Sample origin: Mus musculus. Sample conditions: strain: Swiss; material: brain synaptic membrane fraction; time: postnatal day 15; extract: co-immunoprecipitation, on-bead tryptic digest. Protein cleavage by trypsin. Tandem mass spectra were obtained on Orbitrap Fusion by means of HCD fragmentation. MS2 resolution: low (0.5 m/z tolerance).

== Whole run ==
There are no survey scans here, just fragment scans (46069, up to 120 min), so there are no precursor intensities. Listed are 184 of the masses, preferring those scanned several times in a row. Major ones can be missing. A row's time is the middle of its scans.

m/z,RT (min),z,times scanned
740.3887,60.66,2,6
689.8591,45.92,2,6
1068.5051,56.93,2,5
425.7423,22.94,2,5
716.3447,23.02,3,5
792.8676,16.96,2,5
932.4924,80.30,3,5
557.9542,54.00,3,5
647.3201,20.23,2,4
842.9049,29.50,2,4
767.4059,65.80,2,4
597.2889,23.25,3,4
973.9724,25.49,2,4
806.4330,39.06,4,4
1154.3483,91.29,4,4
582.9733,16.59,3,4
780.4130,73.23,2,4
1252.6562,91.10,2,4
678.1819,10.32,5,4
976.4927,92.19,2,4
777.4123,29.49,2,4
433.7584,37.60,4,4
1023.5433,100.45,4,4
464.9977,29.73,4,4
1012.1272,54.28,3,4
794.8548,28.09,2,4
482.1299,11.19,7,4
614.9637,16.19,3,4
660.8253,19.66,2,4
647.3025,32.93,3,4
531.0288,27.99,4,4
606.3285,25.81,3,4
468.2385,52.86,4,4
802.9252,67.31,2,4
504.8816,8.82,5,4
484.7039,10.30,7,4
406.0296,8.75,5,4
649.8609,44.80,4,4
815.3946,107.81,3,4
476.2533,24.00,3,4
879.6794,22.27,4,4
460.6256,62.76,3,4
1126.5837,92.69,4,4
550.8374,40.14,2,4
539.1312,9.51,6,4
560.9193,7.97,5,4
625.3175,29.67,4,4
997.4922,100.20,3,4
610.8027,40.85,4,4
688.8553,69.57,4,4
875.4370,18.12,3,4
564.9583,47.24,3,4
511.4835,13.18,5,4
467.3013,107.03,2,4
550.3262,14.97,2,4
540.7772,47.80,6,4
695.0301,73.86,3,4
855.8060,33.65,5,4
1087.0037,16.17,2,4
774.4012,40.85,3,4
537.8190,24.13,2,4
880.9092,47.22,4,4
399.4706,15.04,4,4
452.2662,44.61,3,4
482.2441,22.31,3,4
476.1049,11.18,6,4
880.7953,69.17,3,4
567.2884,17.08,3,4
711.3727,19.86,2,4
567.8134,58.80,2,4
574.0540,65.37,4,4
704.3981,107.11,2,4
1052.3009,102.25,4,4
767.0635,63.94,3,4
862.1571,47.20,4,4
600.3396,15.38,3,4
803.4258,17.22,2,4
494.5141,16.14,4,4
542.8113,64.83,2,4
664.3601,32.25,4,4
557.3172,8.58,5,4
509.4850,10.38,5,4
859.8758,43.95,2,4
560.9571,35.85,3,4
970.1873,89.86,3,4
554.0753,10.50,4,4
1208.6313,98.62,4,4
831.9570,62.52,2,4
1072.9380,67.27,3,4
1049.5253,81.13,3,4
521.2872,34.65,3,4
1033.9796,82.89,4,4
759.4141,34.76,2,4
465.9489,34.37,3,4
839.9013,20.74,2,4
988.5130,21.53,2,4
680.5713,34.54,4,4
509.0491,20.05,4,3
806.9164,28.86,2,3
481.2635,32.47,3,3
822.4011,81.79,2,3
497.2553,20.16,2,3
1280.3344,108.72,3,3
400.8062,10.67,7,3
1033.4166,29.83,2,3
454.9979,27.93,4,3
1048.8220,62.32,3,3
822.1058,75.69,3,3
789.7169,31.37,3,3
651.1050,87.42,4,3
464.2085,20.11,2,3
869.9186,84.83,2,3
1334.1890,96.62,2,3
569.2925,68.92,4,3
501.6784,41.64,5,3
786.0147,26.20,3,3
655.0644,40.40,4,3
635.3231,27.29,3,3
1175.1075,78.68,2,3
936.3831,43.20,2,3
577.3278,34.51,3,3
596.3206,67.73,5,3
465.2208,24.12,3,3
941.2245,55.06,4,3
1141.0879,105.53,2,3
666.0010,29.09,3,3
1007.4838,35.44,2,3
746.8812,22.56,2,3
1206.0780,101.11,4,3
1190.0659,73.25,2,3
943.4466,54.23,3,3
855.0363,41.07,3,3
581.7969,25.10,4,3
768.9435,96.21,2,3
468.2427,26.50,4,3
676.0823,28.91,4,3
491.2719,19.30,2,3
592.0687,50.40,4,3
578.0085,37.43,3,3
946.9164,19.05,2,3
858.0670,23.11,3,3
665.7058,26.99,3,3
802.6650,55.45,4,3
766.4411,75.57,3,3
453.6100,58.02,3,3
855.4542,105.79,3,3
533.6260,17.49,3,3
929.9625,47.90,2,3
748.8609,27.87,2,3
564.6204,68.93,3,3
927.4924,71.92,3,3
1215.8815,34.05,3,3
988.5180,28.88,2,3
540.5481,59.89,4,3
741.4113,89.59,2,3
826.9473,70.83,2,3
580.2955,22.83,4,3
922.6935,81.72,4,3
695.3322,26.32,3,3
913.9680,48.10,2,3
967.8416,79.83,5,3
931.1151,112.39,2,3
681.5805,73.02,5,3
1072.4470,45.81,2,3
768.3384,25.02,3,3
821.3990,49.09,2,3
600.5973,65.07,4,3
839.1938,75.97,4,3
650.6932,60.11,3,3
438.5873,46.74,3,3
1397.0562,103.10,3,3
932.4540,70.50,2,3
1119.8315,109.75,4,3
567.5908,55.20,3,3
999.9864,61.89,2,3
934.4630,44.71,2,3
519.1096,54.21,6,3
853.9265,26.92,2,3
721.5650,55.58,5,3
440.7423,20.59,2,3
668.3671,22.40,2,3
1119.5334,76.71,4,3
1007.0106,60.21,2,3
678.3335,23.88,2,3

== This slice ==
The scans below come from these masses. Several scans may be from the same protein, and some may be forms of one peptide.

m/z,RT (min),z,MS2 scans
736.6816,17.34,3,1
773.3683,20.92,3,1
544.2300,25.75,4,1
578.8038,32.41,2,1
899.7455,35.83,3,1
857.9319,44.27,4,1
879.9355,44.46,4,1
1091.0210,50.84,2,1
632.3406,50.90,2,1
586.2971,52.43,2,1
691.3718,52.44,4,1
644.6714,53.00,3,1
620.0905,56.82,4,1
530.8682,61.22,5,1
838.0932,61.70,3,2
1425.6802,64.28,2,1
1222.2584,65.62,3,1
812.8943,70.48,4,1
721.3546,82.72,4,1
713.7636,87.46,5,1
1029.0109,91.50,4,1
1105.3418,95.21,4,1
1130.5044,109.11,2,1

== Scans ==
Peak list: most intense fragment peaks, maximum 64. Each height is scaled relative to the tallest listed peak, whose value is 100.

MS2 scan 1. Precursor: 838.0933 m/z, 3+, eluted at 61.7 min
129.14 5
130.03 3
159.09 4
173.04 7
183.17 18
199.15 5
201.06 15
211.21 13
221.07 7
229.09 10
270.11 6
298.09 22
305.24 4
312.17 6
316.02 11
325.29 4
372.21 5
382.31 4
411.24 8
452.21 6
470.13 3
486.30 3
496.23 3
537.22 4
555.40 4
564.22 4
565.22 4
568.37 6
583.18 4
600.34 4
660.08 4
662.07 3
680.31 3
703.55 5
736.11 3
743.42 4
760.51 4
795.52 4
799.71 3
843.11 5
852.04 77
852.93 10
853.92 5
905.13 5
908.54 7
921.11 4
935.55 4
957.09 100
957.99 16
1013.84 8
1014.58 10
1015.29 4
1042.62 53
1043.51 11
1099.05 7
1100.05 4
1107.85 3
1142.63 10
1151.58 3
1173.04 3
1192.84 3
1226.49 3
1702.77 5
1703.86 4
Peak labels:
305.24  y3 +SAK
564.22  y6 +SGD
935.55  y10
703.55  y15^2+
1702.77  y18 +PTV
852.04  y18^2+
908.54  y19^2+ +I
957.09  y20^2+ +P
1013.84  y21^2+ +N
1042.62  y22^2+ +G
1099.05  y23^2+ +I
1142.63  y24^2+ +S
229.09  b2 +DL
316.02  b3 +S
486.30  b5 +IG
600.34  b6 +N
129.14  y1-18
298.09  b3-18
411.24  b4-18
583.18  b6-17
680.31  b7-17
201.06  a2 or y2-17
1703.86  y18 isotope
Candidate sequences:
1. DLSIGNPIPTVVSGARGNAESGDSAK - good

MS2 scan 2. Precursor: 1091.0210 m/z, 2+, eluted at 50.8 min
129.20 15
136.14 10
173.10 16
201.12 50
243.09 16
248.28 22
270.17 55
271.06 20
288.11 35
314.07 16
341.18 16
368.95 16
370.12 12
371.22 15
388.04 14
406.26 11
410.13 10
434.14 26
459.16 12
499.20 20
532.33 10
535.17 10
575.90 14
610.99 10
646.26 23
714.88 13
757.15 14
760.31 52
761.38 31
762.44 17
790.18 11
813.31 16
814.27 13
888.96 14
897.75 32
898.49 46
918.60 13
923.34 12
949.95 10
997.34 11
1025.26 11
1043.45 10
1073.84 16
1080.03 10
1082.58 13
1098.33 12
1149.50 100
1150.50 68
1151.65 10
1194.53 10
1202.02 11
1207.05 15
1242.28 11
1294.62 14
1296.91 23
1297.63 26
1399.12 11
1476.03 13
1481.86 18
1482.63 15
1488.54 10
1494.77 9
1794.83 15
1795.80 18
Peak labels:
248.28  y2 +TK
406.26  y4 +GT
535.17  y5 +E
760.31  y7 +PQ
923.34  y8 +Y
1149.50  y10 +PE
1481.86  y13 +GQF
1794.83  y16 +PSE
897.75  y16^2+
201.12  b2 +TV
288.11  b3 +S
757.15  b8
129.20  y1-18
646.26  y6-17
270.17  b3-18
173.10  a2
136.14  imm(Y)
761.38  y7 isotope
1150.50  y10 isotope
1795.80  y16 isotope
Candidate sequences:
1. TVSVPSEGQFPEYPQEGTTK - firm

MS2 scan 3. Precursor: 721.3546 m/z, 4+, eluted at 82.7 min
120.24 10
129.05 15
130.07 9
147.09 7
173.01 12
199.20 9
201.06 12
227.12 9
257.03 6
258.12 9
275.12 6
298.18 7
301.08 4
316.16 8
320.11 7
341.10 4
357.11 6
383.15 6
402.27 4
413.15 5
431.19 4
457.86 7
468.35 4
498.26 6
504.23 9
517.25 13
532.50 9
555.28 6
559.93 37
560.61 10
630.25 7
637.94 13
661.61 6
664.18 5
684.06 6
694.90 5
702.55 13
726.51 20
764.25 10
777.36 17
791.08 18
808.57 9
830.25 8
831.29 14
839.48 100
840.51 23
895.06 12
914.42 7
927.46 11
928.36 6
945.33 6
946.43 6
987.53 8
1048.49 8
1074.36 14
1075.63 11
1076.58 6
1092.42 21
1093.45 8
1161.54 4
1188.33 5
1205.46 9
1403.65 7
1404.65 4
Peak labels:
147.09  y1 +K
275.12  y2 +Q
517.25  y4 +LE
630.25  y5 +L
777.36  y6 +F
914.42  y7 +H
457.86  y7^2+
726.51  y12^2+
791.08  y13^2+ +E
839.48  y14^2+ +P
559.93  y14^3+
895.06  y22^3+
201.06  b2 +EA
316.16  b3 +D
830.25  b7
945.33  b8 +D
1092.42  b9 +F
1205.46  b10 +L
702.55  b18^3+
129.05  y1-18
257.03  y2-18
258.12  y2-17
927.46  b8-18
1074.36  b9-18
173.01  a2
1093.45  b9 isotope
Candidate sequences:
1. EADLSWKDFLPEGEDVHHFLLEQK - firm

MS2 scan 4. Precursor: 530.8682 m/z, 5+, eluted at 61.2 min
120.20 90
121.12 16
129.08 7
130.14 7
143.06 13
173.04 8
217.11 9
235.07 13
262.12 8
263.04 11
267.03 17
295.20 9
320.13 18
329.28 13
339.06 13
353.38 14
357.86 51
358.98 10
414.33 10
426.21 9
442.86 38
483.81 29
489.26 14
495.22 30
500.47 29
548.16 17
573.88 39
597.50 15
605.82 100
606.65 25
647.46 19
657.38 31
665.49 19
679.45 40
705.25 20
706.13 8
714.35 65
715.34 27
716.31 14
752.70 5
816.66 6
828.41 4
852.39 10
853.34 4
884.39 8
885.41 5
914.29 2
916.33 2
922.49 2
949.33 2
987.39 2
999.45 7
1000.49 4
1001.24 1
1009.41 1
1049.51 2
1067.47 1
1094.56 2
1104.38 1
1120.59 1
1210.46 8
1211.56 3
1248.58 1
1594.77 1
Peak labels:
489.26  y4
657.38  y6 +PA
329.28  y6^2+
714.35  y7 +G
357.86  y7^2+
414.33  y8^2+ +L
884.39  y9 +G
442.86  y9^2+
999.45  y10 +D
500.47  y10^2+
573.88  y11^2+ +F
647.46  y12^2+ +F
495.22  b4
705.25  b6 +PI
353.38  b6^2+
852.39  b7 +F
483.81  b8^2+ +N
548.16  b9^2+ +E
1210.46  b10 +D
605.82  b10^2+
679.45  b11^2+ +F
752.70  b12^2+ +F
665.49  b17^3+
129.08  y1-18
949.33  b8-17
120.20  imm(F)
706.13  b6 isotope
715.34  y7 isotope
853.34  b7 isotope
885.41  y9 isotope
1000.49  y10 isotope
1211.56  b10 isotope
Candidate sequences:
1. NSRHPIFNEDFFFDGLGPASVRK - firm

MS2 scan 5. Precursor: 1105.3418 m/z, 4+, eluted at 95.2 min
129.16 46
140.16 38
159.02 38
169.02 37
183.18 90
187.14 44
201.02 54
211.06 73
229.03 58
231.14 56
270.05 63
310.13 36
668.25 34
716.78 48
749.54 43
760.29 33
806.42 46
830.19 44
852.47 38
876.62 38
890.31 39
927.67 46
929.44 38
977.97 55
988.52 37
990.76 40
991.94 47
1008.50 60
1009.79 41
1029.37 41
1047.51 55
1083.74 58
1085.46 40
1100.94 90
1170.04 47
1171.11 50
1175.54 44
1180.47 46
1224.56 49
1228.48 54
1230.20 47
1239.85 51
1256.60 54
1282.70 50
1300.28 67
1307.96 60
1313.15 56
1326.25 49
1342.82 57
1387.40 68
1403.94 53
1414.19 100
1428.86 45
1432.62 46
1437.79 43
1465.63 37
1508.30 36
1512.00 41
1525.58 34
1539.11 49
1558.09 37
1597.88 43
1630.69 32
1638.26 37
Peak labels: no ion series assigned
Candidate sequences: not identified

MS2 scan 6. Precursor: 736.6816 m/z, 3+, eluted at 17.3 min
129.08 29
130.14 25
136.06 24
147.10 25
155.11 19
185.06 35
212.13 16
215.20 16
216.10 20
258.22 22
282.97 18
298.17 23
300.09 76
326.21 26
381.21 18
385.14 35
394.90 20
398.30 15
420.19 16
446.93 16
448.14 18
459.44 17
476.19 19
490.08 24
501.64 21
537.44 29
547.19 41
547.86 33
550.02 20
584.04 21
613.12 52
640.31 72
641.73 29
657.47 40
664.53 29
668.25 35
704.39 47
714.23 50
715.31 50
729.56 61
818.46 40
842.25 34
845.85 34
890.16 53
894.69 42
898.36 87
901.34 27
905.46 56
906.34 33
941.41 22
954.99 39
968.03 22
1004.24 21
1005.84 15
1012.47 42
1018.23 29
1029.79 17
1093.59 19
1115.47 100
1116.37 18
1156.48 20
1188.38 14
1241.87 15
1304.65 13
Peak labels:
448.14  y4
381.21  y7^2+ +NAQ
818.46  y8 +G
905.46  y9 +S
1115.47  y11 +PL
898.36  y18^2+
954.99  y19^2+ +L
1012.47  y20^2+ +D
185.06  b2 +SP
300.09  b3 +D
842.25  b9
490.08  b10^2+ +H
1093.59  b11 +N
547.19  b11^2+
906.34  y9 isotope
1116.37  y11 isotope
Candidate sequences:
1. SPDLSSSPAHNPLSGNAQGSER - firm

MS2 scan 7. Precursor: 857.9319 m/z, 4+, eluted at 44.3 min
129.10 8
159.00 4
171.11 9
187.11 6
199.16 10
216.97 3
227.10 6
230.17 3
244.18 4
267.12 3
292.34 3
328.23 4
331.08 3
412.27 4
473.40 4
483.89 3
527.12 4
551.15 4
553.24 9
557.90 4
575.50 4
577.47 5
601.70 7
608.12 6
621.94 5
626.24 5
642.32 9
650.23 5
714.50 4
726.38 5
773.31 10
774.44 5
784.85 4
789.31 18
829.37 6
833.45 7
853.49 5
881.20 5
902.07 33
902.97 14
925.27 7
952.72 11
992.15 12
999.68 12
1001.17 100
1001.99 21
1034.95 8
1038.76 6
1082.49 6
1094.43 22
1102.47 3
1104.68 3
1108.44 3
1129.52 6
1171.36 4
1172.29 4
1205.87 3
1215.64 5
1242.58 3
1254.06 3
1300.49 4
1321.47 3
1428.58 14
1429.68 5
Peak labels:
553.24  y5
1038.76  y10
789.31  y15^2+
902.07  y17^2+ +PE
952.72  y18^2+ +T
1001.17  y19^2+ +P
1094.43  y21^2+ +GE
1129.52  y22^2+ +A
1215.64  y24^2+ +TA
642.32  b6
773.31  b7 +M
999.68  b9 +PE
1171.36  b11 +TA
1242.58  b12 +A
621.94  b12^2+
1428.58  b14 +GE
1082.49  b10-18
230.17  a2
992.15  y19-18^2+ or b29^3+
774.44  b7 isotope
1429.68  b14 isotope
Candidate sequences:
1. KEQAGQMPETAAGEPTPEPPRTSSPTSLPPLAR - firm

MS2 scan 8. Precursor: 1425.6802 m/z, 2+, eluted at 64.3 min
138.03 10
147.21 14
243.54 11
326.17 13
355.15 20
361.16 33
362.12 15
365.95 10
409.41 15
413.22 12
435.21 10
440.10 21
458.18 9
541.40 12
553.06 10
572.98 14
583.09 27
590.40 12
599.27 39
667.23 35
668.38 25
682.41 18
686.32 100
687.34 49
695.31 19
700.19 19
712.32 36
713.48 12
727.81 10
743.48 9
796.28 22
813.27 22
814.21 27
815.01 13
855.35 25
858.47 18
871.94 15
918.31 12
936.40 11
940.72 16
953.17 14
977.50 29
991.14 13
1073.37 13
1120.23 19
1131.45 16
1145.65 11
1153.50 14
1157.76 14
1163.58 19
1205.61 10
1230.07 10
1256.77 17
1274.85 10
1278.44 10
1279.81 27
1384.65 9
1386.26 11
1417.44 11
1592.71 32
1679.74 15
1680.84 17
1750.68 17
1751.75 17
Peak labels:
361.16  y3 +TLK
686.32  y6 +PEV
977.50  y8 +YQ
1163.58  y10 +GE
1278.44  y11 +D
1592.71  y14 +GEQ
1679.74  y15 +S
1750.68  y16 +A
599.27  b5
712.32  b6 +I
813.27  b7 +T
695.31  b6-17
796.28  b7-17
1153.50  b11-18
687.34  y6 isotope
713.48  b6 isotope
1680.84  y15 isotope
1751.75  y16 isotope
Candidate sequences:
1. ILEENITSAEASGEQDGEYQPEVTLK - firm

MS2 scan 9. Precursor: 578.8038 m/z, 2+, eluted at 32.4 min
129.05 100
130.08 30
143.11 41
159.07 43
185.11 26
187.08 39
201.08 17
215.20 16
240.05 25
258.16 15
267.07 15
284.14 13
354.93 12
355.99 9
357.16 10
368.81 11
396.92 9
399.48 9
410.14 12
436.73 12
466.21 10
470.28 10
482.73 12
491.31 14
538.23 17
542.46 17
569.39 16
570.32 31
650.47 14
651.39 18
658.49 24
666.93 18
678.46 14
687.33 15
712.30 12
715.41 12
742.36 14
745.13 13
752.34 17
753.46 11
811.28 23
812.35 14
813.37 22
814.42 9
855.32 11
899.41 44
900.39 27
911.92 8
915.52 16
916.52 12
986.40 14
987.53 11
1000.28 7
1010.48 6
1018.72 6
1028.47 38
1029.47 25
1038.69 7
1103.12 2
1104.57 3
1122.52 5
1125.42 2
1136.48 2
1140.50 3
Peak labels:
538.23  y4
651.39  y5 +L
752.34  y6 +T
899.41  y7 +F
1028.47  y8 +E
258.16  b2 +KE
1010.48  y8-18
240.05  b2-18
900.39  y7 isotope
1029.47  y8 isotope
Candidate sequences:
1. KEFTLEFSR - good

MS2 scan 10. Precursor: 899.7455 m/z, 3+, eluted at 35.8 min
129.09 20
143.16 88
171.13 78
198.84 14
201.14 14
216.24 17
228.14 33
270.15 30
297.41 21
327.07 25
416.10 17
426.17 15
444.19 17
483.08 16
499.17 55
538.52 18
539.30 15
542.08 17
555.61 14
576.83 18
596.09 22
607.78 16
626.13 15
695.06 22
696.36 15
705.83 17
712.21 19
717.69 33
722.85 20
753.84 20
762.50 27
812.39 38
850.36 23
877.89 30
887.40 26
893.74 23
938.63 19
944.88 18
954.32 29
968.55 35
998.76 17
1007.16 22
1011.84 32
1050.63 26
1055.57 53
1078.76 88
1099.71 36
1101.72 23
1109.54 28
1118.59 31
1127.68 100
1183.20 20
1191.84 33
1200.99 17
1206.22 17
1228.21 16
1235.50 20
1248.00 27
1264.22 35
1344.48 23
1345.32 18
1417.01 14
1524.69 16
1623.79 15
Peak labels:
499.17  y4
1344.48  y13
1011.84  y19^2+
1127.68  y22^2+ +GSS
1191.84  y23^2+ +E
1235.50  y24^2+ +S
1264.22  y25^2+ +G
171.13  b2 +VA
228.14  b3 +G
444.19  b5 +SE
538.52  b12^2+
596.09  b13^2+ +D
129.09  y1-18
1524.69  y15-98
1623.79  y16-98
1078.76  y22-98^2+
1118.59  y22-18^2+
1183.20  y23-18^2+
426.17  b5-18
143.16  a2
968.55  y9 or y18^2+
1055.57  y10 or y20^2+
893.74  precursor-18^3+
1345.32  y13 isotope
Candidate sequences:
1. VAGSEGSSSTLVDYTSTSSTGGS(ph)PVRK - fair
2. VAGSEGSSSTLVDYTS(ph)TSSTGGSPVRK - speculative
3. VAGSEGSSSTLVDYTST(ph)SSTGGSPVRK - speculative
4. VAGSEGSSSTLVDYTSTSST(ph)GGSPVRK - speculative
These differ only in where the modification sits.

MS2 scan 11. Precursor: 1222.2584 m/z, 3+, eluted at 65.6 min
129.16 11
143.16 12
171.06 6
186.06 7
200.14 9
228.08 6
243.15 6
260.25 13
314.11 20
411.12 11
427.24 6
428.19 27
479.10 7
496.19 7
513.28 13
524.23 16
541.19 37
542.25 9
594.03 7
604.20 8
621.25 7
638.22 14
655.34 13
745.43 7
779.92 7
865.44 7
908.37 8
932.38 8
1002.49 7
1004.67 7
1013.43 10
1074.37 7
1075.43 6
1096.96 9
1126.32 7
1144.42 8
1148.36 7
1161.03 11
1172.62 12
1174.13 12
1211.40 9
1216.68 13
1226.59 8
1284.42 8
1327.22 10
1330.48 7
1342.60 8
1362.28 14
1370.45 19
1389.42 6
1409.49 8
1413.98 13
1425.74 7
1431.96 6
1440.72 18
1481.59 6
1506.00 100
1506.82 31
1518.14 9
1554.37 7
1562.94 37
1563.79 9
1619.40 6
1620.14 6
Peak labels:
260.25  y2 +KI
745.43  y7
1413.98  y25^2+
1506.00  y27^2+ +PS
1562.94  y28^2+ +N
1619.40  y29^2+ +I
186.06  b2 +NA
314.11  b3 +Q
428.19  b4 +N
541.19  b5 +I
655.34  b6 +N
1013.43  b10
1342.60  b13 +QNS
243.15  y2-17
411.12  b4-17
524.23  b5-17
638.22  b6-17
513.28  a5
1370.45  y24^2+ or b25-18^2+
542.25  b5 isotope
Candidate sequences:
1. NAQNINPSSSQNSQNFATYKEGYNVYGIESVKI - good

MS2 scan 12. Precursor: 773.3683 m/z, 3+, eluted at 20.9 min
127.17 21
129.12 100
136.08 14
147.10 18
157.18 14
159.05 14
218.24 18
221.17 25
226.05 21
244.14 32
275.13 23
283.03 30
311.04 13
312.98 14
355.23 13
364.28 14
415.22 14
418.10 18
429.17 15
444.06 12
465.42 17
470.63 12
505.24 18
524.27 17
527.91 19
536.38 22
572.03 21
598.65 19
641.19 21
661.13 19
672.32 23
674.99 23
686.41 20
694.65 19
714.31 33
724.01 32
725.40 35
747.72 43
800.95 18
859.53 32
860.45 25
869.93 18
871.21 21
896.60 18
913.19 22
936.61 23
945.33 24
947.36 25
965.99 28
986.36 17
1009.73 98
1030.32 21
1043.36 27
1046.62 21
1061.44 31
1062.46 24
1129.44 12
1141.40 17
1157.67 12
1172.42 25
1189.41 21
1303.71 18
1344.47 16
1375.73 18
Peak labels:
147.10  y1 +K
218.24  y2 +A
244.14  y4^2+ +LR
859.53  y7 +NEE
1061.44  y9 +MA
1189.41  y10 +Q
1375.73  y12 +SV
896.60  y16^2+
641.19  y17^3+ +E
1009.73  y18^2+ +P
364.28  b7^2+
1030.32  b10 +TDS
1129.44  b11 +V
129.12  y1-18
1062.46  y9 isotope
Candidate sequences:
1. GDKPEAETDSVQMANEELRAK - firm

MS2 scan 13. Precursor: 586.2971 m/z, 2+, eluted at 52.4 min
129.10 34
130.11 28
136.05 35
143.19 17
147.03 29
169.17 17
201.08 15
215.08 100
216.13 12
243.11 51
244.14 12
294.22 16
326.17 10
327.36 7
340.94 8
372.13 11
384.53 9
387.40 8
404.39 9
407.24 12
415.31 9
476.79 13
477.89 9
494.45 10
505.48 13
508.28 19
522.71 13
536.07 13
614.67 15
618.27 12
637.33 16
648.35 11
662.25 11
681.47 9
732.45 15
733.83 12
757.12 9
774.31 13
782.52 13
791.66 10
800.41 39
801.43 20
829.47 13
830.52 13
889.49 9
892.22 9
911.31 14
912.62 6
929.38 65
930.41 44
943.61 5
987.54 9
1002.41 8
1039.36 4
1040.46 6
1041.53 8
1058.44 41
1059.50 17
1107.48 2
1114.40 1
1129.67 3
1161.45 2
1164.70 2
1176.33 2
Peak labels:
147.03  y1 +K
294.22  y2 +F
407.24  y3 +L
508.28  y4 +T
637.33  y5 +E
800.41  y6 +Y
929.38  y7 +E
1058.44  y8 +E
243.11  b2 +LE
372.13  b3 +E
129.10  y1-18
1040.46  y8-18
215.08  a2
136.05  imm(Y)
801.43  y6 isotope
930.41  y7 isotope
1059.50  y8 isotope
Candidate sequences:
1. LEEYETLFK - firm

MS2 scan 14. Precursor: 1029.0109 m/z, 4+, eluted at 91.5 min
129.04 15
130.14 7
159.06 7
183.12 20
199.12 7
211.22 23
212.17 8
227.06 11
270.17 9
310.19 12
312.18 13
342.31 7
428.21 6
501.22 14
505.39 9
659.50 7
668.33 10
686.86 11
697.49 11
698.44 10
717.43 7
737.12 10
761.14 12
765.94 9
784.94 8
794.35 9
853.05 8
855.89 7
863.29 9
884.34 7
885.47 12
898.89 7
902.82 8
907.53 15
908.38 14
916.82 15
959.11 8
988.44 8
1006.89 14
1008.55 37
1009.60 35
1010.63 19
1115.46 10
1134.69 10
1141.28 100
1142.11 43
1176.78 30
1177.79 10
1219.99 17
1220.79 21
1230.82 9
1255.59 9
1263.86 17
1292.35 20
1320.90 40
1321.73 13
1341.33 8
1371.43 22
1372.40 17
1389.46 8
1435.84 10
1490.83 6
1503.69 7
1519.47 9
Peak labels:
717.43  y7
1503.69  y14
1141.28  y21^2+
761.14  y21^3+
1176.78  y22^2+ +A
784.94  y22^3+
1219.99  y23^2+ +S
1263.86  y24^2+ +S
1292.35  y25^2+ +G
1320.90  y26^2+ +G
1371.43  y27^2+ +T
1435.84  y28^2+ +E
501.22  b5
885.47  b9
1115.46  b11 +TE
686.86  b13^2+ +QE
765.94  b15^2+ +TG
794.35  b16^2+ +G
916.82  b19^2+ +SSA
1490.83  y29-18^2+
129.04  y1-18 or b3^2+
Candidate sequences:
1. GKAEDPEGTTEQETGGSSAPEPLEVIKEVVSEDGTVVTIK - good

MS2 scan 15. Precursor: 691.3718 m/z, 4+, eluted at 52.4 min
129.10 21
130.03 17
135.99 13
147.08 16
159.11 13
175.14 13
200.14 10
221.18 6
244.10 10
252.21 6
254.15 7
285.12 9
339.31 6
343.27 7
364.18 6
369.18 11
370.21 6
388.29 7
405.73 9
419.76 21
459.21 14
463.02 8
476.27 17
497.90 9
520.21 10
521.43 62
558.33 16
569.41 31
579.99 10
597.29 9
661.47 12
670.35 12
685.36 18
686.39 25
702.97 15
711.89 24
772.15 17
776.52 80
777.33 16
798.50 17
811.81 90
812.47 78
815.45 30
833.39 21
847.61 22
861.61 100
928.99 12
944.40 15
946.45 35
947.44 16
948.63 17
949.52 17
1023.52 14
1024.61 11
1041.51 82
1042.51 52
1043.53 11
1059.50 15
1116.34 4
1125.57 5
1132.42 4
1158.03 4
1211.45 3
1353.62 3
Peak labels:
147.08  y1 +K
244.10  y2 +P
388.29  y4 +GS
685.36  y7 +PLS
343.27  y7^2+
772.15  y8 +S
944.40  y10 +TA
1041.51  y11 +P
521.43  y11^2+
1211.45  y13 +AV
254.15  b2 +RP
369.18  b3 +D
419.76  b7^2+
569.41  b10^2+ +EGI
661.47  b12^2+ +PS
711.89  b13^2+ +T
776.52  b14^2+ +E
811.81  b15^2+ +A
861.61  b16^2+ +V
1023.52  y11-18
597.29  y13-18^2+
949.52  b8-18
702.97  b13-18^2+
129.10  a1 or y1-18
1042.51  y11 isotope
Candidate sequences:
1. RPDLLRSEGIPSTEAVPTASPLSGSPK - firm

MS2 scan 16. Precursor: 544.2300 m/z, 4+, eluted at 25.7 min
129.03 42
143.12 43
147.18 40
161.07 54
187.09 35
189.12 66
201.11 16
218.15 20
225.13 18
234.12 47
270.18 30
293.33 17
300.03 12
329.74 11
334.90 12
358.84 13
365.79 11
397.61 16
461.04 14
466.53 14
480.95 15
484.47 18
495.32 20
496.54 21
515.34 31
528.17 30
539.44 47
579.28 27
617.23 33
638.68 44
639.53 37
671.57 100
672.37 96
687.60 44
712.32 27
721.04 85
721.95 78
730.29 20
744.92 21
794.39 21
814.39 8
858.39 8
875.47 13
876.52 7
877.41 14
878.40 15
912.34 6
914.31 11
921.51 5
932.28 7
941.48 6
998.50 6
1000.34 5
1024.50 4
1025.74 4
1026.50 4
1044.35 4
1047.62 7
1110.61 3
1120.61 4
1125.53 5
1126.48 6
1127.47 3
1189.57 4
Peak labels:
147.18  y1 +K
234.12  y2 +S
579.28  y5 +SEE
358.84  y6^2+ +H
932.28  y8 +SE
1047.62  y9 +D
617.23  y11^2+ +GE
461.04  y12^3+ +F
638.68  y16^3+
687.60  y17^3+ +M(ox)
794.39  b6
397.61  b6^2+
941.48  b7 +F
998.50  b8 +G
730.29  b12^2+
129.03  y1-18
914.31  y8-18
721.04  b12-18^2+
515.34  b4-17 or y9-18^2+
Candidate sequences:
1. LM(ox)DRFDFGEDSEHSEESK - firm

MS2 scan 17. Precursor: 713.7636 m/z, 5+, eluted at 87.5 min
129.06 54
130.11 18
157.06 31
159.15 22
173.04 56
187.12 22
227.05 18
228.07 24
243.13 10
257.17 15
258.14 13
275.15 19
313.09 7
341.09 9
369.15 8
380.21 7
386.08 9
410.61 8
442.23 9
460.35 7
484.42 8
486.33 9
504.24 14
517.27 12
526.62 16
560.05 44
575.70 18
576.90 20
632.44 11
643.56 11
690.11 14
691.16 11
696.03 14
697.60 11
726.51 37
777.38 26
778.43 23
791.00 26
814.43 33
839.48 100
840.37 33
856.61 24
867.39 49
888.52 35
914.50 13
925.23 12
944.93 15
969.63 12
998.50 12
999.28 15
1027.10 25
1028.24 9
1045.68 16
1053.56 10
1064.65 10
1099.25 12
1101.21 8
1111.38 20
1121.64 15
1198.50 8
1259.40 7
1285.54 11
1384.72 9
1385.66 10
Relative to scan 3, the neutral mass is about 682.39 Da heavier. Recurring here: that scan's y2, y4, y6, y7, y12^2+, y13^2+ and y14^2+. Shifted by that mass: that scan's b3 to 998.50 (b9 here).
Peak labels:
275.15  y2 +QK
517.27  y4 +LE
777.38  y6 +FL
914.50  y7 +H
726.51  y12^2+
791.00  y13^2+ +E
839.48  y14^2+ +P
969.63  y16^2+ +FL
1027.10  y17^2+ +D
856.61  y21^3+
157.06  b2 +VG
228.07  b3 +A
341.09  b4 +L
442.23  b8^2+
998.50  b9 +D
1198.50  b11 +LS
1384.72  b12 +W
814.43  b14^2+ +KD
944.93  b16^2+ +FL
257.17  y2-18
386.08  y3-18
380.21  y6-18^2+
1385.66  b24-18^2+
313.09  a4
129.06  a2 or y1-18
159.15  imm(W)
Candidate sequences:
1. VGALWREADLSWKDFLPEGEDVHHFLLEQK - firm

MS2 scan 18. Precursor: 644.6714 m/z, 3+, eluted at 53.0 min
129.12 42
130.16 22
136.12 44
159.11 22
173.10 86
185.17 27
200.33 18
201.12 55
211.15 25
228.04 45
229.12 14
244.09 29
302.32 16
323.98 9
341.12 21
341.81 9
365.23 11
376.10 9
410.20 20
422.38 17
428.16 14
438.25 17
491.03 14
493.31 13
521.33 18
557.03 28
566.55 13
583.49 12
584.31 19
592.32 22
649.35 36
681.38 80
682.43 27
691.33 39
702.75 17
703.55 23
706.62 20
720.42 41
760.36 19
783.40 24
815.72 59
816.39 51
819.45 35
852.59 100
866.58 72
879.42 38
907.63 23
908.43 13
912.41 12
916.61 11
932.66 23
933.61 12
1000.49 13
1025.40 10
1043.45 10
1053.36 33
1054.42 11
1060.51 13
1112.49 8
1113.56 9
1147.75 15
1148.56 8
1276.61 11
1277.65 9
Peak labels:
244.09  y2 +PK
584.31  y5 +GPW
681.38  y6 +P
341.12  y6^2+
879.42  y8 +PT
1276.61  y11 +SFY
815.72  y14^2+ +PTR
866.58  y15^2+ +T
201.12  b2 +SL
1053.36  b9
703.55  b13^2+
129.12  y1-18
173.10  a2
136.12  imm(Y)
159.11  imm(W)
682.43  y6 isotope
1054.42  b9 isotope
1277.65  y11 isotope
Candidate sequences:
1. SLTPTRSFYPTPGPWPK - firm

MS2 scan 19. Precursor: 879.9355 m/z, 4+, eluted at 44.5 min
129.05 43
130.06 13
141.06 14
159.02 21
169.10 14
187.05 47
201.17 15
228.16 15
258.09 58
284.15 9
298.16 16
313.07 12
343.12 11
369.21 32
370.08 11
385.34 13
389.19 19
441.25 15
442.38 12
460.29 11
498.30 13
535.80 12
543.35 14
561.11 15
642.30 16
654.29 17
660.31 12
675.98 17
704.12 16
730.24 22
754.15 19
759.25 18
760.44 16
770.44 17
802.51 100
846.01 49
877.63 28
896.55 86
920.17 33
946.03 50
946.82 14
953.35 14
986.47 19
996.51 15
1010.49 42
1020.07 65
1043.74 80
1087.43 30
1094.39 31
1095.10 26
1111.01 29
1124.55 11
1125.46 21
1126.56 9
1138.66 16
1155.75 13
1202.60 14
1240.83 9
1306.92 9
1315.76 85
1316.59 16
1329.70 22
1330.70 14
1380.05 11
Peak labels:
369.21  y3 +PPR
498.30  y4 +E
441.25  y9^2+
996.51  y10 +D
1124.55  y11 +K
675.98  y13^2+ +PE
754.15  y15^2+ +VG
846.01  y17^2+ +SP
896.55  y18^2+ +T
946.03  y19^2+ +V
1010.49  y20^2+ +E
1094.39  y22^2+ +PA
730.24  y22^3+
1202.60  y24^2+ +ES
1315.76  y26^2+ +PE
877.63  y26^3+
1380.05  y27^2+ +K
920.17  y27^3+
953.35  y28^3+ +V
986.47  y29^3+ +V
1020.07  y30^3+ +T
1043.74  y31^3+ +A
1087.43  y32^3+ +M
1111.01  y33^3+ +A
187.05  b2 +GE
258.09  b3 +A
389.19  b4 +M
460.29  b5 +A
561.11  b6 +T
660.31  b7 +V
1329.70  b13
169.10  b2-18
642.30  b7-18
159.02  a2
759.25  b8 or y23^3+
802.51  y16^2+ or y24^3+
370.08  y3 isotope
1330.70  b13 isotope
Candidate sequences:
1. GEAMATVVKPEESPAEVTSPVGPEKDPGSAAEPPR - firm

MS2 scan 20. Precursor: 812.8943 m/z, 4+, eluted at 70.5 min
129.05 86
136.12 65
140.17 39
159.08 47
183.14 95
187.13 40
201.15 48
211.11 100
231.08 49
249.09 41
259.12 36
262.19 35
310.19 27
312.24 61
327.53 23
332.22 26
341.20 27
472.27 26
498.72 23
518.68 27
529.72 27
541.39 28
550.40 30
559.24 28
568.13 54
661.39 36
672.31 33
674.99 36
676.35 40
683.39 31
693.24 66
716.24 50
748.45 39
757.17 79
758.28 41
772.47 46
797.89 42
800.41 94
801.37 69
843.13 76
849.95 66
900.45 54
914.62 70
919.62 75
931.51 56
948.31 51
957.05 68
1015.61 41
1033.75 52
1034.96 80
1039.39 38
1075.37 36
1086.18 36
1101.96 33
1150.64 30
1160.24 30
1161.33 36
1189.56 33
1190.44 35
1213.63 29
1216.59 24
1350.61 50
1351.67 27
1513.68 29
Peak labels:
262.19  y2 +DK
693.24  y6
919.62  y8 +LL
1350.61  y12
1513.68  y13 +Y
957.05  y17^2+
472.27  b4
559.24  b5 +S
672.31  b6 +L
800.41  b7 +Q
931.51  b8 +M
1189.56  b10 +EE
129.05  y1-18
341.20  b3-18
541.39  b5-18
136.12  imm(Y)
1351.67  y12 isotope
Candidate sequences:
1. KETISLQMEEFNTAIYSNDDLLSSKEDK - good

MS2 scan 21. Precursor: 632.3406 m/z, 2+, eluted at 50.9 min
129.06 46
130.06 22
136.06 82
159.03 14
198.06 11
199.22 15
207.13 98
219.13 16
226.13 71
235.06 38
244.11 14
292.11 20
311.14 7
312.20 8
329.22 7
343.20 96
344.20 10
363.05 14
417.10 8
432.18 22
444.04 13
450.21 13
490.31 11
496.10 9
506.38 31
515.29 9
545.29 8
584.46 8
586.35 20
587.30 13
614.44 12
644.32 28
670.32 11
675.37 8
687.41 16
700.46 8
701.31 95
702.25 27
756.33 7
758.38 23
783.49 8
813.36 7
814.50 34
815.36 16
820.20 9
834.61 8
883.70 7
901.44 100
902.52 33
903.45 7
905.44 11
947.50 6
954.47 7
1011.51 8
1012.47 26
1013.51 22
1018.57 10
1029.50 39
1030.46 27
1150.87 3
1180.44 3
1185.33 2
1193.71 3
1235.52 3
Peak labels:
343.20  y3 +PKV
490.31  y4 +F
587.30  y5 +P
644.32  y6 +G
701.31  y7 +G
814.50  y8 +L
901.44  y9 +S
1029.50  y10 +Q
515.29  y10^2+
235.06  b2 +AY
363.05  b3 +Q
450.21  b4 +S
1018.57  b10
1011.51  y10-18
1012.47  y10-17
506.38  y10-18^2+
432.18  b4-18
545.29  b5-18
756.33  b8-18
207.13  a2
136.06  imm(Y)
702.25  y7 isotope
815.36  y8 isotope
902.52  y9 isotope
1030.46  y10 isotope
Candidate sequences:
1. AYQSLGGPFPKV - firm

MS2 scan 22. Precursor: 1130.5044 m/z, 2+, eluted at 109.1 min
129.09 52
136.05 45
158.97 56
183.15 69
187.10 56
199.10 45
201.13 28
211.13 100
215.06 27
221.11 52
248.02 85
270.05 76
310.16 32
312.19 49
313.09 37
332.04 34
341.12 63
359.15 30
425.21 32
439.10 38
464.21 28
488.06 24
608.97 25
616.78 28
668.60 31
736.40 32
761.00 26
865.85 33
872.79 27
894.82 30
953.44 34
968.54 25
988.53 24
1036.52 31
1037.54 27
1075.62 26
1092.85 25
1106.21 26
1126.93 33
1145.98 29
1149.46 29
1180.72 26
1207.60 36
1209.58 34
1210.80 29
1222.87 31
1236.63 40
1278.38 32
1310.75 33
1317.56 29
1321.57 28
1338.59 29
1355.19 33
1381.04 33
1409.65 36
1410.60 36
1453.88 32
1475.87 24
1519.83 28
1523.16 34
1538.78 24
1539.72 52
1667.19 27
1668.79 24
Peak labels:
248.02  y2 +DN
464.21  y4 +SE
1207.60  y10
187.10  b2 +SV
359.15  b4 +TA
1209.58  b10
1338.59  b11 +E
1409.65  b12 +A
1538.78  b13 +E
270.05  b3-18
341.12  b4-18
488.06  b5-18
736.40  b7-18
1321.57  b11-17
761.00  b13-18^2+
1410.60  b12 isotope
Candidate sequences:
1. SVTAFFTWLREAEEESEDN - firm

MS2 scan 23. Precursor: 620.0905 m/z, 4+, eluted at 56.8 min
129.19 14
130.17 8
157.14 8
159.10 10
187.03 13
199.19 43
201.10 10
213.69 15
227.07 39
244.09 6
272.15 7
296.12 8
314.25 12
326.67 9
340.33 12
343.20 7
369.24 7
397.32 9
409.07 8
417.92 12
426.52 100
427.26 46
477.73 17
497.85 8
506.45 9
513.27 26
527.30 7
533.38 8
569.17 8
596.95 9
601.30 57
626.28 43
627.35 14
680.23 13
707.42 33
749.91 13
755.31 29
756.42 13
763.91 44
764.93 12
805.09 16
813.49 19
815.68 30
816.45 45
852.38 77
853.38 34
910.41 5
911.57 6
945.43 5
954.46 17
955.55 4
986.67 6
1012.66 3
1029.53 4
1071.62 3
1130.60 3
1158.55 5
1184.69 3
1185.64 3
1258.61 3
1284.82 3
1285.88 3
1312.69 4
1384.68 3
Peak labels:
272.15  y2 +PR
213.69  y4^2+ +PG
513.27  y5 +S
626.28  y6 +L
755.31  y7 +E
852.38  y8 +P
426.52  y8^2+
343.20  b4
1029.53  b10
1158.55  b11 +E
707.42  b14^2+ +PSA
763.91  b15^2+ +L
813.49  b16^2+ +V
157.14  y1-18
409.07  y4-17
601.30  b6-17
1130.60  a11
627.35  y6 isotope
756.42  y7 isotope
853.38  y8 isotope
Candidate sequences:
1. AAAEKFKVPSEPSALVPELSPGPR - firm

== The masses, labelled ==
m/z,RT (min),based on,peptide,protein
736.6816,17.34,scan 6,SPDLSSSPAHNPLSGNAQGSER,Map3k13
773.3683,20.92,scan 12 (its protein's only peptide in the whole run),GDKPEAETDSVQMANEELRAK,Jakmip1 (rests on one peptide)
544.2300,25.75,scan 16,LM(ox)DRFDFGEDSEHSEESK,Scaf8
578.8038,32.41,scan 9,KEFTLEFSR,Atp2a2 (or a close relative)
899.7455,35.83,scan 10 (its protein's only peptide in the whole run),VAGSEGSSSTLVDYTSTSSTGGS(ph)PVRK (site uncertain),Rbbp6 (rests on one peptide)
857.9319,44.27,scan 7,KEQAGQMPETAAGEPTPEPPRTSSPTSLPPLAR,Eif4g3
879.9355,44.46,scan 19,GEAMATVVKPEESPAEVTSPVGPEKDPGSAAEPPR,Scaf4
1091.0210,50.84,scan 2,TVSVPSEGQFPEYPQEGTTK,Rasal2
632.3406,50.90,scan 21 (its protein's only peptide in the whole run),AYQSLGGPFPKV,Vgf (rests on one peptide)
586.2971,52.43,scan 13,LEEYETLFK,Dab2ip
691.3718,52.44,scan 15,RPDLLRSEGIPSTEAVPTASPLSGSPK,Map3k13
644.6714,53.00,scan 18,SLTPTRSFYPTPGPWPK,Mtcl3
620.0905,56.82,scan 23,AAAEKFKVPSEPSALVPELSPGPR,Nacad
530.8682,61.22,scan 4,NSRHPIFNEDFFFDGLGPASVRK,C2cd4c
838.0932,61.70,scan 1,DLSIGNPIPTVVSGARGNAESGDSAK,a variant or close relative of Scaf4
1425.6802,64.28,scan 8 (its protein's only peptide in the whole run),ILEENITSAEASGEQDGEYQPEVTLK,Srpk2 (rests on one peptide)
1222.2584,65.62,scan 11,NAQNINPSSSQNSQNFATYKEGYNVYGIESVKI,Gria2
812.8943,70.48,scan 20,KETISLQMEEFNTAIYSNDDLLSSKEDK,Rtn4
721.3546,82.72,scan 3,EADLSWKDFLPEGEDVHHFLLEQK,Eif4g3
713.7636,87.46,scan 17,VGALWREADLSWKDFLPEGEDVHHFLLEQK,Eif4g3
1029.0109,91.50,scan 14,GKAEDPEGTTEQETGGSSAPEPLEVIKEVVSEDGTVVTIK,Klhdc4
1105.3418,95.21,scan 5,not assigned,-
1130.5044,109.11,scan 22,SVTAFFTWLREAEEESEDN,Eif4g3

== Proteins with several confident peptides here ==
- Scans 1 and 19: 2 peptides of SR-related and CTD-associated factor 4 (Scaf4, Q7TSH6) or of its close relatives.
- Scans 3, 7, 17 and 22: 4 peptides of Eukaryotic translation initiation factor 4 gamma 3 (Eif4g3, Q80XI3). These scans cover residues 244-276, 1366-1395 and 1561-1579 of its 1579 residues.
- Scans 6 and 15: 2 peptides of Mitogen-activated protein kinase kinase kinase 13 (Map3k13, Q1HKZ5). These scans cover residues 547-573 and 752-773 of its 959 residues.